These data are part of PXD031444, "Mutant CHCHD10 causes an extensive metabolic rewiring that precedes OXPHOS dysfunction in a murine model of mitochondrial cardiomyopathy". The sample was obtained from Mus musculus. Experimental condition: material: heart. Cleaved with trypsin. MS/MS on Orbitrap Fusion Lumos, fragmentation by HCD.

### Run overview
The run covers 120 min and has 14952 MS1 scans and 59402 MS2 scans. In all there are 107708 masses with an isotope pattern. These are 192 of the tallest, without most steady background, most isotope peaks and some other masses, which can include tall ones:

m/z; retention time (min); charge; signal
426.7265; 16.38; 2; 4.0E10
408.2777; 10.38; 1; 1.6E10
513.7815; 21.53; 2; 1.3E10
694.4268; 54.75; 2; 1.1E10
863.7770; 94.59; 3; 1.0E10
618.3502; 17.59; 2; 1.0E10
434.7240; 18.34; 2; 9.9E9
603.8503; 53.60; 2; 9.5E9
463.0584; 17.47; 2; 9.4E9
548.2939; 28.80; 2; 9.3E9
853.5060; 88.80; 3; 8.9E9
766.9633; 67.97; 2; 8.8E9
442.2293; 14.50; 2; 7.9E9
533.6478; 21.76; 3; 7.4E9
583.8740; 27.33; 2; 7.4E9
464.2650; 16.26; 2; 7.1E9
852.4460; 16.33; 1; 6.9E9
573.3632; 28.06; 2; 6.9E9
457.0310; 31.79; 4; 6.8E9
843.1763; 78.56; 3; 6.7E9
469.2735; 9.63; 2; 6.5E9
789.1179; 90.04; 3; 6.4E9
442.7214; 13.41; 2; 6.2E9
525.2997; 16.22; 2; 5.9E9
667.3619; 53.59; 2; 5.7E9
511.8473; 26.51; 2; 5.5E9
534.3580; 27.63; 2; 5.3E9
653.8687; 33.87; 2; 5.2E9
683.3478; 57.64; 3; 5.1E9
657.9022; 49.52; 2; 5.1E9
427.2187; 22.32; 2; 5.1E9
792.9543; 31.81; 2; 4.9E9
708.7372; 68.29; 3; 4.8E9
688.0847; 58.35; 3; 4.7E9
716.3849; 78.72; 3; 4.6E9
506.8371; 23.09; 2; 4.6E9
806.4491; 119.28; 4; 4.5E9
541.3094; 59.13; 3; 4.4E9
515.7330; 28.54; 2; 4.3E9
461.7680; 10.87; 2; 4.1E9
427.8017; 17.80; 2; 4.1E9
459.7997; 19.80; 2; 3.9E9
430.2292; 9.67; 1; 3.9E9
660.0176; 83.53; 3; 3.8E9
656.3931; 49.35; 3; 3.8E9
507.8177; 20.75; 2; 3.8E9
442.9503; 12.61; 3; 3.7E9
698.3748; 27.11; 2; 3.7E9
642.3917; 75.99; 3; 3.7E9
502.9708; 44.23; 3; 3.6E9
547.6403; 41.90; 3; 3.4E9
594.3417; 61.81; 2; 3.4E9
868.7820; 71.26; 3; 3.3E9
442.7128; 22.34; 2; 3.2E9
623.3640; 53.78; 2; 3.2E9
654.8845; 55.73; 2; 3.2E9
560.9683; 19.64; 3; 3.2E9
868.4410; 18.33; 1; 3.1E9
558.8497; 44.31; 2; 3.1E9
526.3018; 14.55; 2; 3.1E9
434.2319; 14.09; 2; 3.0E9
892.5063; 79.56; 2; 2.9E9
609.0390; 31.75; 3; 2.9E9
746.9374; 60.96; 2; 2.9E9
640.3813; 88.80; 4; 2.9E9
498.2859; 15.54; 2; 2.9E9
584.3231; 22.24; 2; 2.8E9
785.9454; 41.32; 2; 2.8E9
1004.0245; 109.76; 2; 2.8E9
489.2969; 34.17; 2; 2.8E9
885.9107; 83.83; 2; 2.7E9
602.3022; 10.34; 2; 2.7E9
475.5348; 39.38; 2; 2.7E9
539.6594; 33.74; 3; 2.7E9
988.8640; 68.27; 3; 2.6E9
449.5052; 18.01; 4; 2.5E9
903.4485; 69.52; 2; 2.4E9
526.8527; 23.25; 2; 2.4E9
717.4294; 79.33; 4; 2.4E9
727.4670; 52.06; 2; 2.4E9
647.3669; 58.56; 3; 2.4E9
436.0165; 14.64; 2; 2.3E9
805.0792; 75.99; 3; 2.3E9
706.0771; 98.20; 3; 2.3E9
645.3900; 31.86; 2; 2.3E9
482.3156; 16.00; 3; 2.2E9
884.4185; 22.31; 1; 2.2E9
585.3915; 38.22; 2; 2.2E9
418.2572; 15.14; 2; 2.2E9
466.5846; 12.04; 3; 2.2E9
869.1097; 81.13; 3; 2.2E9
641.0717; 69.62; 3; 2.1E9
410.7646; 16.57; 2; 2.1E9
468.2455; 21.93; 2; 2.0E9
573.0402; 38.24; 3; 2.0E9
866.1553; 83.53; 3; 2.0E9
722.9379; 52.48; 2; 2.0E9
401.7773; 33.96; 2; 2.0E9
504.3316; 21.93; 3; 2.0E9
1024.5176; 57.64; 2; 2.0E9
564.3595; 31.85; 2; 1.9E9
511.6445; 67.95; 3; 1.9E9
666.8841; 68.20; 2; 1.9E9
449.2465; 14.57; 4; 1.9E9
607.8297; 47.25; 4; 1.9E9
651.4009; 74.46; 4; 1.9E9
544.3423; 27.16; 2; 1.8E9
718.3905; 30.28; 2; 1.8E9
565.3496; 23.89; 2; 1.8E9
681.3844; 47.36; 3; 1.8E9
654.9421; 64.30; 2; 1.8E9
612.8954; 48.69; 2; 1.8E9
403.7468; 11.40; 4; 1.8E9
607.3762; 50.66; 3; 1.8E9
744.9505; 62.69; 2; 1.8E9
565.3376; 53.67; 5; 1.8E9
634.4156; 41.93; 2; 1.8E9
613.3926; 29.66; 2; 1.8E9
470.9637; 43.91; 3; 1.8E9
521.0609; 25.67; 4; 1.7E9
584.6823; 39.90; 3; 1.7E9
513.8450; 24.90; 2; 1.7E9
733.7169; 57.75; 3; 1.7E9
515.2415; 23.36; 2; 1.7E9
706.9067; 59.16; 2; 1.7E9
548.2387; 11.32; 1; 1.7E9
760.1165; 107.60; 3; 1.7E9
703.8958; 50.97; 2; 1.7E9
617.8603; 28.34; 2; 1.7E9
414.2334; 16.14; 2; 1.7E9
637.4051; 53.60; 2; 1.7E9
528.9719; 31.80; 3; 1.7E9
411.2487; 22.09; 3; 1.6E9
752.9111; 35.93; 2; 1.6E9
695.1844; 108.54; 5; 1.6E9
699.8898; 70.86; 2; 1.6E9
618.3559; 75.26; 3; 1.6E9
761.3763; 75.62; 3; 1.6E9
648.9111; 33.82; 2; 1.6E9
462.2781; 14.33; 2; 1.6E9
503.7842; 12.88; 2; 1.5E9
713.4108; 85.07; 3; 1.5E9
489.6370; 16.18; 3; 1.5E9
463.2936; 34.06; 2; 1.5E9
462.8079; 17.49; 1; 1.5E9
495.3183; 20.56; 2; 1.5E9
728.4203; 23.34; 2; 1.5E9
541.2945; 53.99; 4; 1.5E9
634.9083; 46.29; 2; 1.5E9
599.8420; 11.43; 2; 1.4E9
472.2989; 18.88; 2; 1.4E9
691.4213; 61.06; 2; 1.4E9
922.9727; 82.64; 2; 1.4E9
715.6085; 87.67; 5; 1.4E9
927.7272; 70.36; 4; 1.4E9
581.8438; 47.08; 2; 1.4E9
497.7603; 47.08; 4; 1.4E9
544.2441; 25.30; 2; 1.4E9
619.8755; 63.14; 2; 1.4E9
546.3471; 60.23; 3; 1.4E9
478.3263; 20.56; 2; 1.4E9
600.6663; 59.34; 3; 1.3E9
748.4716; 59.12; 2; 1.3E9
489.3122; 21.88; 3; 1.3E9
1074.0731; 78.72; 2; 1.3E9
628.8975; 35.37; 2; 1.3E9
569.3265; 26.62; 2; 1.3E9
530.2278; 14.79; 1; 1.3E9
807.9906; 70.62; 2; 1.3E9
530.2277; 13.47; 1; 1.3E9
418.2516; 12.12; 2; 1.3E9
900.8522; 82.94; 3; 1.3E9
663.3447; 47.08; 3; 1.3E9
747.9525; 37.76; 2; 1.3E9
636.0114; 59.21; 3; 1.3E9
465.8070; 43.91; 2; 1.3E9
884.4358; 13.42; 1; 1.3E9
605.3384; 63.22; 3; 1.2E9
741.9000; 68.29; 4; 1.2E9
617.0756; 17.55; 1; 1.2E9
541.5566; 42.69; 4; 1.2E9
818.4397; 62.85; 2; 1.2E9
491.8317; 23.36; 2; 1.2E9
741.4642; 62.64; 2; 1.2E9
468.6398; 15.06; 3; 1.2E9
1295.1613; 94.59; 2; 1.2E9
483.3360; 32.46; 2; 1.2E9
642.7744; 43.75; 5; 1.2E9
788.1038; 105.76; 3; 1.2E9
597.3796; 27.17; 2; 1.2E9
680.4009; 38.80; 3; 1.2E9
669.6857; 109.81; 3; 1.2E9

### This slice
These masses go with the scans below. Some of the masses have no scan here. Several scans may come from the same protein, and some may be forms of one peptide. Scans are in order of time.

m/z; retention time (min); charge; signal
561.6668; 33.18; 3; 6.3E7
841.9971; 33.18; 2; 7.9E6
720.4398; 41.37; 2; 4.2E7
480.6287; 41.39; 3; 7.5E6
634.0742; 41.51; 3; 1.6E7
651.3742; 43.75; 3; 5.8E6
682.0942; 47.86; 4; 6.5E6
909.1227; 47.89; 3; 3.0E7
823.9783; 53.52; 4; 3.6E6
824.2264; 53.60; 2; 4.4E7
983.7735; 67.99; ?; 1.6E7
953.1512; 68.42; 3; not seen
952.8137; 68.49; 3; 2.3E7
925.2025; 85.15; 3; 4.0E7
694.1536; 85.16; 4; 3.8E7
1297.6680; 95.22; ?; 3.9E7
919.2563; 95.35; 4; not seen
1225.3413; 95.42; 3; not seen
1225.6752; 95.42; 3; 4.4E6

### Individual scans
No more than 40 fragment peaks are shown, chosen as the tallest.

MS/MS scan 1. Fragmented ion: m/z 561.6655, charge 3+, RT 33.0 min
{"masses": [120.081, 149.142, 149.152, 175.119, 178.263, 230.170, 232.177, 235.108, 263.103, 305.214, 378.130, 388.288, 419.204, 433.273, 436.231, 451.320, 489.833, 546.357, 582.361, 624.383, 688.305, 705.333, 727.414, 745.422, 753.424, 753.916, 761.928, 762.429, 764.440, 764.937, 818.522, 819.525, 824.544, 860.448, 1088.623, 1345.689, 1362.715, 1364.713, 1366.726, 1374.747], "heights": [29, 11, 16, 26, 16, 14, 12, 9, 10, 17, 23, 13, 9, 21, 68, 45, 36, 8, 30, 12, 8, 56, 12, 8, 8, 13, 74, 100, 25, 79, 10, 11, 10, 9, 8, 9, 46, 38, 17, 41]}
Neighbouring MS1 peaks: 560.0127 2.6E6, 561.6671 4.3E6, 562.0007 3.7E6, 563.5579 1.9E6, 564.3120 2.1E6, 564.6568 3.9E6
Likeliest peptide: (tmtpro)-QLK(tmtpro)PGDNFR
Posterior probability: 99%
From: Titin (Ttn, A2ASS6)
What each peak is:
mz,ion
175.119,y1
436.231,y3
705.333,y6
433.273,b1
546.357,b2
489.833,b3++
624.383,b6++
419.204,y3-NH3
688.305,y6-NH3
120.081,F immonium
305.214,whole tag

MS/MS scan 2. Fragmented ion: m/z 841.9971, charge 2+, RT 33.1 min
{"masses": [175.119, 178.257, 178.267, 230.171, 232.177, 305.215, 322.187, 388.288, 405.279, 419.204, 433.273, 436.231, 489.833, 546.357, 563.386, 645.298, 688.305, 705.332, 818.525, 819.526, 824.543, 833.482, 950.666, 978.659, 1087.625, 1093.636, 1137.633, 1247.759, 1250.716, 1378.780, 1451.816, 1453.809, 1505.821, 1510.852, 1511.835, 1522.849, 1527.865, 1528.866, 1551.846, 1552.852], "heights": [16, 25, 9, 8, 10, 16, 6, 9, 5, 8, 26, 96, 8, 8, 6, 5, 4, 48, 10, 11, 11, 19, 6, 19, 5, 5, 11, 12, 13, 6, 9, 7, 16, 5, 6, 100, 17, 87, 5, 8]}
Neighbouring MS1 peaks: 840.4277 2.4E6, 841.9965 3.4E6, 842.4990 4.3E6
Same neutral mass as scan 1, at another charge and at about the same time. Shared peaks include scan 1's b1, b2, y1, y3 and y6.
Likeliest peptide: (tmtpro)-QLK(tmtpro)PGDNFR
Posterior probability: 99%
From: Titin (Ttn, A2ASS6)
What each peak is:
mz,ion
175.119,y1
322.187,y2
436.231,y3
705.332,y6
1137.633,y7
1250.716,y8
433.273,b1
546.357,b2
978.659,b3
1247.759,b6
419.204,y3-NH3
688.305,y6-NH3
405.279,a1
950.666,a3
833.482,precursor-NH3++
305.215,whole tag

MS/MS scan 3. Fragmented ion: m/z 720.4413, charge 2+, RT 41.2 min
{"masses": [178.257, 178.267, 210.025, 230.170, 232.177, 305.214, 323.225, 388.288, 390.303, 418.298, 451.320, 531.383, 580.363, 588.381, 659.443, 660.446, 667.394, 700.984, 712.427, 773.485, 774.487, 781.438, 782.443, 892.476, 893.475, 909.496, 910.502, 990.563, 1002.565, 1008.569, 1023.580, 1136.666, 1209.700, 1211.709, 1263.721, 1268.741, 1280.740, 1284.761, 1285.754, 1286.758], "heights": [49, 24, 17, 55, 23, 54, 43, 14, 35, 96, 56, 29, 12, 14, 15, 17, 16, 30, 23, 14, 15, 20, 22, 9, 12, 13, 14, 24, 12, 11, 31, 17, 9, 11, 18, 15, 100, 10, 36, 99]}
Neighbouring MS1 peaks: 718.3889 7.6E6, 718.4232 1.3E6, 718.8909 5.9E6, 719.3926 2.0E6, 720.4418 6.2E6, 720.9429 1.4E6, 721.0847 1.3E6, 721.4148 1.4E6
Likeliest peptide: (tmtpro)-LLQNSEK(tmtpro)
Posterior probability: 99%
From: Titin (Ttn, A2ASS6)
What each peak is:
mz,ion
451.320,y1
580.363,y2
667.394,y3
781.438,y4
909.496,y5
418.298,b1
531.383,b2
659.443,b3
773.485,b4
892.476,y5-NH3
390.303,a1
305.214,whole tag
910.502,y5 M+1

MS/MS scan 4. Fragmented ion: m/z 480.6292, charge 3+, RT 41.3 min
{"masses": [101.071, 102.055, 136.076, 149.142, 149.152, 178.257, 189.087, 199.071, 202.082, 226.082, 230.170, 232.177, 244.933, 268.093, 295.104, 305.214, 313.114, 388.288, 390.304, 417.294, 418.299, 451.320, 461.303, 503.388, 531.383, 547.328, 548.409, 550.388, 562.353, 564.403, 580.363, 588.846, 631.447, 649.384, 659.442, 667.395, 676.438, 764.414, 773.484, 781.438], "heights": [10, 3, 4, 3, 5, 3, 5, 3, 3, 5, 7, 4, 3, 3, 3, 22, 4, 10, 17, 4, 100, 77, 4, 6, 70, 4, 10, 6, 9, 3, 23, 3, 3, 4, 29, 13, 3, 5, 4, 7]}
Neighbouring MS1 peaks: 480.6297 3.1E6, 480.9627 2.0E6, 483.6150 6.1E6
Same neutral mass as scan 3, at another charge and at about the same time. The peaks in common include that scan's b1, b2, b3, b4, y1, y2, y3 and y4.
Likeliest peptide: (tmtpro)-LLQNSEK(tmtpro)
Posterior probability: 99%
From: Titin (Ttn, A2ASS6)
What each peak is:
mz,ion
451.320,y1
580.363,y2
667.395,y3
781.438,y4
418.299,b1
531.383,b2
659.442,b3
773.484,b4
562.353,y2-H2O
649.384,y3-H2O
764.414,y4-NH3
390.304,a1
503.388,a2
631.447,a3
202.082,internal NS
101.071,Q immonium
102.055,E immonium
305.214,whole tag

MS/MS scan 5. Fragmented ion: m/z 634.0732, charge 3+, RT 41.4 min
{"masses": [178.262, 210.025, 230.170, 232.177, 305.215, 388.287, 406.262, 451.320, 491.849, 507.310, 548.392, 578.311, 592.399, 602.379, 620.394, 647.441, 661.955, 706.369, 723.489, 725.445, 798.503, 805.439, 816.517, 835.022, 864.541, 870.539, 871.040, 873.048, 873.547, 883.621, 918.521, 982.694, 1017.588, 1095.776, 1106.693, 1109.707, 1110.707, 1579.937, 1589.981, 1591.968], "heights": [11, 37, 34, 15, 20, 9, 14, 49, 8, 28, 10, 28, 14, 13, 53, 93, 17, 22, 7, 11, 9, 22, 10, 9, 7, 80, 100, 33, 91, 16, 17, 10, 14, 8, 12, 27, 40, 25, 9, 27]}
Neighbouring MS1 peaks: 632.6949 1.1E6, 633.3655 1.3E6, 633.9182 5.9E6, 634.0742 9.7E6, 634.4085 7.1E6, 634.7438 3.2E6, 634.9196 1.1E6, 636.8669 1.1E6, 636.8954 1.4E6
Likeliest peptide: (tmtpro)-GTDQVLVK(tmtpro)K(tmtpro)
Posterior probability: 98%
From: Titin (Ttn, A2ASS6)
What each peak is:
mz,ion
451.320,y1
883.621,y2
982.694,y3
491.849,y3++
1095.776,y4
548.392,y4++
661.955,y6++
578.311,b3
706.369,b4
805.439,b5
918.521,b6
1017.588,b7
725.445,b8++
305.215,whole tag

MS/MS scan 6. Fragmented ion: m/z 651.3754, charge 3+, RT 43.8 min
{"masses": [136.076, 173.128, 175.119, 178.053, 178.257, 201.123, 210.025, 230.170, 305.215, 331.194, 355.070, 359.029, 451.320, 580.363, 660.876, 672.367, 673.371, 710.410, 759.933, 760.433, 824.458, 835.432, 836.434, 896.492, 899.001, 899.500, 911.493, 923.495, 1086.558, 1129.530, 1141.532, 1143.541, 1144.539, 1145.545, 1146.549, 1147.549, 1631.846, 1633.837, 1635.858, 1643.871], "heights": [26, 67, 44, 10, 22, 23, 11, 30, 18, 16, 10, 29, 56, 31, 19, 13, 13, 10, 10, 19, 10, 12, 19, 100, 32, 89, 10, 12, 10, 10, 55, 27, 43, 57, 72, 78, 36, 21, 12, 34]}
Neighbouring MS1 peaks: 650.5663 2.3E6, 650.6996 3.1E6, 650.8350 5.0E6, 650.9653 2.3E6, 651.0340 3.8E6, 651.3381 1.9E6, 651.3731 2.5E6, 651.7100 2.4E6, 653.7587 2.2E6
Likeliest peptide: (tmtpro)-EK(tmtpro)YYGAVGSTLR
Posterior probability: 90%
From: Titin (Ttn, A2ASS6)
What each peak is:
mz,ion
175.119,y1
760.433,y8
923.495,y9
1086.558,y10
759.933,y11++
660.876,b6++
710.410,b7++
136.076,Y immonium
305.215,whole tag

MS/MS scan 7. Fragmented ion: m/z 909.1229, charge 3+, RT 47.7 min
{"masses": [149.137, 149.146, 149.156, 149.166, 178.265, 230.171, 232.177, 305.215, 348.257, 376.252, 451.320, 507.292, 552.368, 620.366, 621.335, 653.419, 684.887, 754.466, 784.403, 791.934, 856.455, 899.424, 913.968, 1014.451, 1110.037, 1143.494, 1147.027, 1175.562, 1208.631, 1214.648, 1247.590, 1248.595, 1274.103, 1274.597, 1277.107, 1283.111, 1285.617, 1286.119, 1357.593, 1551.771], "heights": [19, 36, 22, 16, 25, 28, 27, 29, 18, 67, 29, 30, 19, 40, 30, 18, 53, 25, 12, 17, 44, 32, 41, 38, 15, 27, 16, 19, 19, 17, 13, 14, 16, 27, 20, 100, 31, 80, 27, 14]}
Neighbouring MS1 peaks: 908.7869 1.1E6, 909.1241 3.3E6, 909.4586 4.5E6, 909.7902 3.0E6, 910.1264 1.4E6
Likeliest peptide: (tmtpro)-AMNYDDEVDETREVTTTK(tmtpro)
Posterior probability: 99%
From: Titin (Ttn, A2ASS6)
What each peak is:
mz,ion
451.320,y1
552.368,y2
653.419,y3
754.466,y4
620.366,y8++
684.887,y9++
791.934,y11++
856.455,y12++
913.968,y13++
1110.037,y16++
1175.562,y17++
376.252,b1
507.292,b2
621.335,b3
784.403,b4
899.424,b5
1014.451,b6
1143.494,b7
1357.593,b9
348.257,a1
305.215,whole tag

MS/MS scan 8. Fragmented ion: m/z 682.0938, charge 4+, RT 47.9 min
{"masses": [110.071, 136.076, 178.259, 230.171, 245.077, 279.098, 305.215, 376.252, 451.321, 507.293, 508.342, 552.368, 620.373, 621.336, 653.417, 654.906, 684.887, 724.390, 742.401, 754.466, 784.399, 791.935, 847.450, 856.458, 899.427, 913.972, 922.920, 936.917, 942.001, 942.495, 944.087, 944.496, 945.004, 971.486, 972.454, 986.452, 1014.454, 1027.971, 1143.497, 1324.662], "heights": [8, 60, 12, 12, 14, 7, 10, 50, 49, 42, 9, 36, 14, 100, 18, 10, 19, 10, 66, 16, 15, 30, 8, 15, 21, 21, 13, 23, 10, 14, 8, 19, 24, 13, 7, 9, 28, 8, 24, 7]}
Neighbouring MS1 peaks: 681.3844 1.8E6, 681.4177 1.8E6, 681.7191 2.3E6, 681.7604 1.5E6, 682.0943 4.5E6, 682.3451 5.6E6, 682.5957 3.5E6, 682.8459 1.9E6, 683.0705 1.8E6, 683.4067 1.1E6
Same neutral mass as scan 7, in a different charge state and at about the same time. The peaks in common include scan 7's y2, y3, y4, y8++, y9++, y11++, y12++ and y13++.
Likeliest peptide: (tmtpro)-AMNYDDEVDETREVTTTK(tmtpro)
Posterior probability: 99%
From: Titin (Ttn, A2ASS6)
What each peak is:
mz,ion
451.321,y1
552.368,y2
653.417,y3
754.466,y4
620.373,y8++
684.887,y9++
742.401,y10++
791.935,y11++
856.458,y12++
913.972,y13++
971.486,y14++
376.252,b1
507.293,b2
621.336,b3
784.399,b4
899.427,b5
1014.454,b6
1143.497,b7
936.917,b13++
986.452,b14++
847.450,y12-H2O++
1027.971,b15-H2O++
245.077,internal DE
279.098,internal YD
136.076,Y immonium
305.215,whole tag

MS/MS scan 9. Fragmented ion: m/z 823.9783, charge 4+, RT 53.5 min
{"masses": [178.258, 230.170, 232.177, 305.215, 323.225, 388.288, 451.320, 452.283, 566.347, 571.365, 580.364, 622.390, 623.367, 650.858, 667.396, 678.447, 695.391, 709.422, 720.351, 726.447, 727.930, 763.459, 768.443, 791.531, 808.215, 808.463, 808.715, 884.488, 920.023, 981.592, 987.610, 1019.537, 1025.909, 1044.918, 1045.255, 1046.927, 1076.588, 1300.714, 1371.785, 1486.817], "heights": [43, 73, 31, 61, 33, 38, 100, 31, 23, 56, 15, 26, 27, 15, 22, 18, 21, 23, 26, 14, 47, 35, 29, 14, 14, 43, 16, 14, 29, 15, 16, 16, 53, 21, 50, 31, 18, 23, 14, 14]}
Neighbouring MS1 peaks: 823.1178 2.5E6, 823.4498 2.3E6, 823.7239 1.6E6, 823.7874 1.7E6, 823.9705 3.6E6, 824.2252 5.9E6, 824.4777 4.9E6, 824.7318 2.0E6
Likeliest peptide: (tmtpro)-FGLSK(tmtpro)PSEPSEPTVTK(tmtpro)EDK(tmtpro)
Posterior probability: 99%
From: Titin (Ttn, A2ASS6)
What each peak is:
mz,ion
451.320,y1
566.347,y2
695.391,y3
763.459,y8++
920.023,y11++
1076.588,y14++
452.283,b1
622.390,b3
709.422,b4
571.365,b5++
727.930,b8++
884.488,b11++
1019.537,y13-NH3++
305.215,whole tag

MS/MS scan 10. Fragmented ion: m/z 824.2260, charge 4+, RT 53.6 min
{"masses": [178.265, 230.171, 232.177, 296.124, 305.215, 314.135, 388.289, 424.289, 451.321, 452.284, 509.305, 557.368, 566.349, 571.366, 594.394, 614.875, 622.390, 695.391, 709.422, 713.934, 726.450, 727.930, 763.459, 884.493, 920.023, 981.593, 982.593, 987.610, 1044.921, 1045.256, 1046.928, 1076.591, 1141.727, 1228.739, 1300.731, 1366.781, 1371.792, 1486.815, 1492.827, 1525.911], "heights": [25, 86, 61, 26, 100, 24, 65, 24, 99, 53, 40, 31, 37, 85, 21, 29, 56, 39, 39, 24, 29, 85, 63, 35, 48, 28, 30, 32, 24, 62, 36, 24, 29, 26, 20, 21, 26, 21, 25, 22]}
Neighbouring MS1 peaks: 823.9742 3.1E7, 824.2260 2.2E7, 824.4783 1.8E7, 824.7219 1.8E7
Likeliest peptide: (tmtpro)-FGLSK(tmtpro)PSEPSEPTVTK(tmtpro)EDK(tmtpro) picked at isotope +1
Posterior probability: 99%
From: Titin (Ttn, A2ASS6)
What each peak is:
mz,ion
451.321,y1
566.349,y2
695.391,y3
1228.739,y5
614.875,y5++
1525.911,y8
763.459,y8++
920.023,y11++
1076.591,y14++
452.284,b1
509.305,b2
622.390,b3
709.422,b4
1141.727,b5
571.366,b5++
727.930,b8++
884.493,b11++
424.289,a1
594.394,a3
296.124,internal PSE-H2O
314.135,internal PSE
305.215,whole tag

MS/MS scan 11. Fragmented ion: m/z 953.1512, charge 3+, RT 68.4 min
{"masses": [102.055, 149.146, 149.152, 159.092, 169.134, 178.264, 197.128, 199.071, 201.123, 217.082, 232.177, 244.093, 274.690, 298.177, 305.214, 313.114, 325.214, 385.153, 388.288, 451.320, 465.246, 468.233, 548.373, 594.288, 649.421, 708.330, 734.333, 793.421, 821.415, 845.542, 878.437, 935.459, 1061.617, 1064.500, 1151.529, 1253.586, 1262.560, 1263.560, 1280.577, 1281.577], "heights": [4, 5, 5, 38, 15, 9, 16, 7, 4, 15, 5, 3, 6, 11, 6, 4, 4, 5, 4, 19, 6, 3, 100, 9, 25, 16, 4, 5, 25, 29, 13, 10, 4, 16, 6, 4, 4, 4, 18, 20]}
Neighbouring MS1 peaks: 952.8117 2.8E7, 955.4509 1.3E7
Likeliest peptide: (tmtpro)-C(cam)ENLGGESEWSEISEPVTPK(tmtpro) picked at isotope +1
Posterior probability: 99%
From: Titin (Ttn, A2ASS6)
What each peak is:
mz,ion
451.320,y1
548.373,y2
274.690,y2++
649.421,y3
325.214,y3++
845.542,y5
1061.617,y7
465.246,b1
594.288,b2
708.330,b3
821.415,b4
878.437,b5
935.459,b6
1064.500,b7
1151.529,b8
1280.577,b9
1262.560,b9-H2O
1263.560,b9-NH3
793.421,a4
169.134,internal PV-CO
197.128,internal PV
199.071,internal ES-H2O
201.123,internal IS
217.082,internal ES
244.093,internal EN
298.177,internal PVT
102.055,E immonium
159.092,W immonium
305.214,whole tag
1281.577,b9 M+1

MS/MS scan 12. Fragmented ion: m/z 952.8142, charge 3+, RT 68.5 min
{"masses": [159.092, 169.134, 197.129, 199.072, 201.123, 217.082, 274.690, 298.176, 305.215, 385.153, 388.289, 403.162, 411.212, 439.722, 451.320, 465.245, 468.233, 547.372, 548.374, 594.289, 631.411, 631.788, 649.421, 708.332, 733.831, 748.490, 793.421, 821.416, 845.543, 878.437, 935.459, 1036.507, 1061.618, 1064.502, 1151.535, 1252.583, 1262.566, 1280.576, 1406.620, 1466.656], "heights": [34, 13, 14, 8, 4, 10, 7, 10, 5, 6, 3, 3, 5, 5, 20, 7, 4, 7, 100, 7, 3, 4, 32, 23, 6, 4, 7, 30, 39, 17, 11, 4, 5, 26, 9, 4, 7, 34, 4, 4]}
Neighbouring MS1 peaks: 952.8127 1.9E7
Likeliest peptide: (tmtpro)-C(cam)ENLGGESEWSEISEPVTPK(tmtpro)
Posterior probability: 99%
From: Titin (Ttn, A2ASS6)
What each peak is:
mz,ion
451.320,y1
548.374,y2
274.690,y2++
649.421,y3
748.490,y4
845.543,y5
1061.618,y7
465.245,b1
594.289,b2
708.332,b3
821.416,b4
878.437,b5
935.459,b6
1064.502,b7
1151.535,b8
1280.576,b9
1466.656,b10
631.411,y3-H2O
1262.566,b9-H2O
793.421,a4
1036.507,a7
1252.583,a9
169.134,internal PV-CO
197.129,internal PV
199.072,internal ES-H2O
201.123,internal IS
217.082,internal ES
298.176,internal PVT
385.153,internal SEW-H2O
403.162,internal SEW
159.092,W immonium
305.215,whole tag

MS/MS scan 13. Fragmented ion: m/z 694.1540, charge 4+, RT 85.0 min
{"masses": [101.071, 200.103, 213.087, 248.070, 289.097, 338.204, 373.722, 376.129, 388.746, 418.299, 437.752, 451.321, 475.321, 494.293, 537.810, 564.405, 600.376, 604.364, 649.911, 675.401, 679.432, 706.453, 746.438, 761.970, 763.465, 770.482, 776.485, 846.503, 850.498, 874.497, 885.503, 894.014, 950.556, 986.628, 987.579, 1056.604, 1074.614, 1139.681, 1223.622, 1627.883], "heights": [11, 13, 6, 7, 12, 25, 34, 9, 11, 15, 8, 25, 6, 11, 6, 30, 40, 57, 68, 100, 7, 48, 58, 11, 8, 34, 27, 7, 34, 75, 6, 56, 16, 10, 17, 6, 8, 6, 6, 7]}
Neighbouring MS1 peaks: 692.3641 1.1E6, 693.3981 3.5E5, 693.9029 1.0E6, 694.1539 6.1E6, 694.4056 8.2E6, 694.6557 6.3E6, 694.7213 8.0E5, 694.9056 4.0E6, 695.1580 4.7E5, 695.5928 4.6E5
Likeliest peptide: (tmtpro)-LGEAAQLSC(cam)QIVGRPLPDIK(tmtpro)
Posterior probability: 99%
From: Titin (Ttn, A2ASS6)
What each peak is:
mz,ion
451.321,y1
564.405,y2
679.432,y3
776.485,y4
388.746,y4++
986.628,y6
600.376,y8++
649.911,y9++
706.453,y10++
770.482,y11++
850.498,y12++
894.014,y13++
950.556,y14++
418.299,b1
475.321,b2
604.364,b3
675.401,b4
746.438,b5
874.497,b6
987.579,b7
1074.614,b8
761.970,y11-NH3++
1056.604,b8-H2O
846.503,a6
200.103,internal AQ
213.087,internal PD
248.070,internal SC(cam)
289.097,internal C(cam)Q
376.129,internal SC(cam)Q
101.071,Q immonium

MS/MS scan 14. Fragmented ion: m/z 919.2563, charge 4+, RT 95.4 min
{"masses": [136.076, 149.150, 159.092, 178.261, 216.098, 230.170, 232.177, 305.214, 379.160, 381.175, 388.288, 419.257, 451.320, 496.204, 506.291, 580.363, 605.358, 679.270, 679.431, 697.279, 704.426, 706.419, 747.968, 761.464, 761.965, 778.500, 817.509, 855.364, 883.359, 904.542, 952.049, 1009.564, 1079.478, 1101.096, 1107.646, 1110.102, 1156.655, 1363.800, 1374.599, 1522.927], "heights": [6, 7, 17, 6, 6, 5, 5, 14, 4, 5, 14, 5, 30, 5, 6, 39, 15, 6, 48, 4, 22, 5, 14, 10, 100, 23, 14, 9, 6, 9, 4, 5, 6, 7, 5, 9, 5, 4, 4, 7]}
Likeliest peptide: (tmtpro)-NSVVISWK(tmtpro)PPADDGGSWITNYVVEK(tmtpro)
Posterior probability: 99%
From: Titin (Ttn, A2ASS6)
What each peak is:
mz,ion
451.320,y1
580.363,y2
679.431,y3
778.500,y4
1156.655,y7
419.257,b1
506.291,b2
605.358,b3
704.426,b4
817.509,b5
904.542,b6
1522.927,b8
761.965,b8++
952.049,b12++
1009.564,b13++
1110.102,b16++
1101.096,b16-H2O++
216.098,internal TN
379.160,internal TNY
381.175,internal PPAD
496.204,internal PPADD
706.419,internal SWK(tmtpro)
136.076,Y immonium
159.092,W immonium
305.214,whole tag

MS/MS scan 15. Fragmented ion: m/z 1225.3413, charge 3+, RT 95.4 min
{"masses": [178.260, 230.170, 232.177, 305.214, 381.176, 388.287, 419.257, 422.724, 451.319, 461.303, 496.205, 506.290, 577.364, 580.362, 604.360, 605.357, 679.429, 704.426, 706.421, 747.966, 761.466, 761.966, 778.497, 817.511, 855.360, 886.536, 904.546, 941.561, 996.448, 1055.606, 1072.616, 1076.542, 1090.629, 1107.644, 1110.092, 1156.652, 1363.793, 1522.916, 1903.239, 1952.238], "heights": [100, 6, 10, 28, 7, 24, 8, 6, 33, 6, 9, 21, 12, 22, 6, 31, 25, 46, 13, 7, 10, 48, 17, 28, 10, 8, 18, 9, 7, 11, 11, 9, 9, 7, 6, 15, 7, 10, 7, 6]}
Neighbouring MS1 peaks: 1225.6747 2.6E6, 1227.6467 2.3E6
The same neutral mass as scan 14, in a different charge state and at about the same time. Recurring here: scan 14's b8, b8++, b16++, y1, y2, y3, y4 and y7.
Likeliest peptide: (tmtpro)-NSVVISWK(tmtpro)PPADDGGSWITNYVVEK(tmtpro)
Posterior probability: 99%
From: Titin (Ttn, A2ASS6)
What each peak is:
mz,ion
451.319,y1
580.362,y2
679.429,y3
778.497,y4
941.561,y5
1055.606,y6
1156.652,y7
1076.542,y17++
419.257,b1
506.290,b2
605.357,b3
704.426,b4
817.511,b5
904.546,b6
1090.629,b7
1522.916,b8
761.966,b8++
1110.092,b16++
761.466,y4-NH3
886.536,b6-H2O
1072.616,b7-H2O
577.364,a3
381.176,internal PPAD
496.205,internal PPADD
706.421,internal SWK(tmtpro)
305.214,whole tag

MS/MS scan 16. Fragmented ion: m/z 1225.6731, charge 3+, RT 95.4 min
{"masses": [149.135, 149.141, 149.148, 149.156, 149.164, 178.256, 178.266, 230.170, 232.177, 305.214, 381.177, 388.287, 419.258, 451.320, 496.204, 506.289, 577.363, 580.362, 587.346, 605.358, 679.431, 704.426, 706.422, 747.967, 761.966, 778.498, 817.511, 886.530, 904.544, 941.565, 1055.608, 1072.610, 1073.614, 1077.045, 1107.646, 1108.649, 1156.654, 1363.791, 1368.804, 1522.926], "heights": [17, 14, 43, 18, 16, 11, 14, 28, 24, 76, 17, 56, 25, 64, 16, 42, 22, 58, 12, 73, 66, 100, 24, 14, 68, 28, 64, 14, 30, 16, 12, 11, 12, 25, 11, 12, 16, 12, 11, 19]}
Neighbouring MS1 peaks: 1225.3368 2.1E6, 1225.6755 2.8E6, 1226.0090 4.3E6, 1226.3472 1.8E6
Likeliest peptide: (tmtpro)-NSVVISWK(tmtpro)PPADDGGSWITNYVVEK(tmtpro) picked at isotope +1
Posterior probability: 98%
From: Titin (Ttn, A2ASS6)
What each peak is:
mz,ion
451.320,y1
580.362,y2
679.431,y3
778.498,y4
941.565,y5
1055.608,y6
1156.654,y7
419.258,b1
506.289,b2
605.358,b3
704.426,b4
817.511,b5
904.544,b6
1522.926,b8
761.966,b8++
587.346,b3-H2O
886.530,b6-H2O
1072.610,b7-H2O
577.363,a3
381.177,internal PPAD
496.204,internal PPADD
706.422,internal SWK(tmtpro)
305.214,whole tag
1073.614,b7-H2O M+1

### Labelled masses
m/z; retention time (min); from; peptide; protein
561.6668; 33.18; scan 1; (tmtpro)-QLK(tmtpro)PGDNFR; Ttn
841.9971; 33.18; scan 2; (tmtpro)-QLK(tmtpro)PGDNFR; Ttn
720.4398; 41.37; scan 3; (tmtpro)-LLQNSEK(tmtpro); Ttn
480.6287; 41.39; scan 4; (tmtpro)-LLQNSEK(tmtpro); Ttn
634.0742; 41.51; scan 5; (tmtpro)-GTDQVLVK(tmtpro)K(tmtpro); Ttn
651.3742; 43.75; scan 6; (tmtpro)-EK(tmtpro)YYGAVGSTLR; Ttn
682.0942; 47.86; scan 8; (tmtpro)-AMNYDDEVDETREVTTTK(tmtpro); Ttn
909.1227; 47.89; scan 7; (tmtpro)-AMNYDDEVDETREVTTTK(tmtpro); Ttn
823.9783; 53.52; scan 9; (tmtpro)-FGLSK(tmtpro)PSEPSEPTVTK(tmtpro)EDK(tmtpro); Ttn
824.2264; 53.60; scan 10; (tmtpro)-FGLSK(tmtpro)PSEPSEPTVTK(tmtpro)EDK(tmtpro) picked at isotope +1; Ttn
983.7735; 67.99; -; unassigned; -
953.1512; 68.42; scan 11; (tmtpro)-C(cam)ENLGGESEWSEISEPVTPK(tmtpro) picked at isotope +1; Ttn
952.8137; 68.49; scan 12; (tmtpro)-C(cam)ENLGGESEWSEISEPVTPK(tmtpro); Ttn
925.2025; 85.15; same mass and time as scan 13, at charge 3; (tmtpro)-LGEAAQLSC(cam)QIVGRPLPDIK(tmtpro); Ttn
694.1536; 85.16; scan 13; (tmtpro)-LGEAAQLSC(cam)QIVGRPLPDIK(tmtpro); Ttn
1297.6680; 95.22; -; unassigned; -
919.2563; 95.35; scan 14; (tmtpro)-NSVVISWK(tmtpro)PPADDGGSWITNYVVEK(tmtpro); Ttn
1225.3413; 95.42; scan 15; (tmtpro)-NSVVISWK(tmtpro)PPADDGGSWITNYVVEK(tmtpro); Ttn
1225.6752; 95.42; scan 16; (tmtpro)-NSVVISWK(tmtpro)PPADDGGSWITNYVVEK(tmtpro) picked at isotope +1; Ttn

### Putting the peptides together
- Scans 1, 2, 3, 4, 5, 6, 7, 8, 9, 10, 11, 12, 13, 14, 15 and 16: 9 peptides of Titin (Ttn, A2ASS6). These scans cover residues 32335-32354, 32425-32436, 32457-32463, 32527-32551, 32690-32709, 32989-33007, 33010-33027, 33075-33083 and 33186-33194 of its 35213 residues.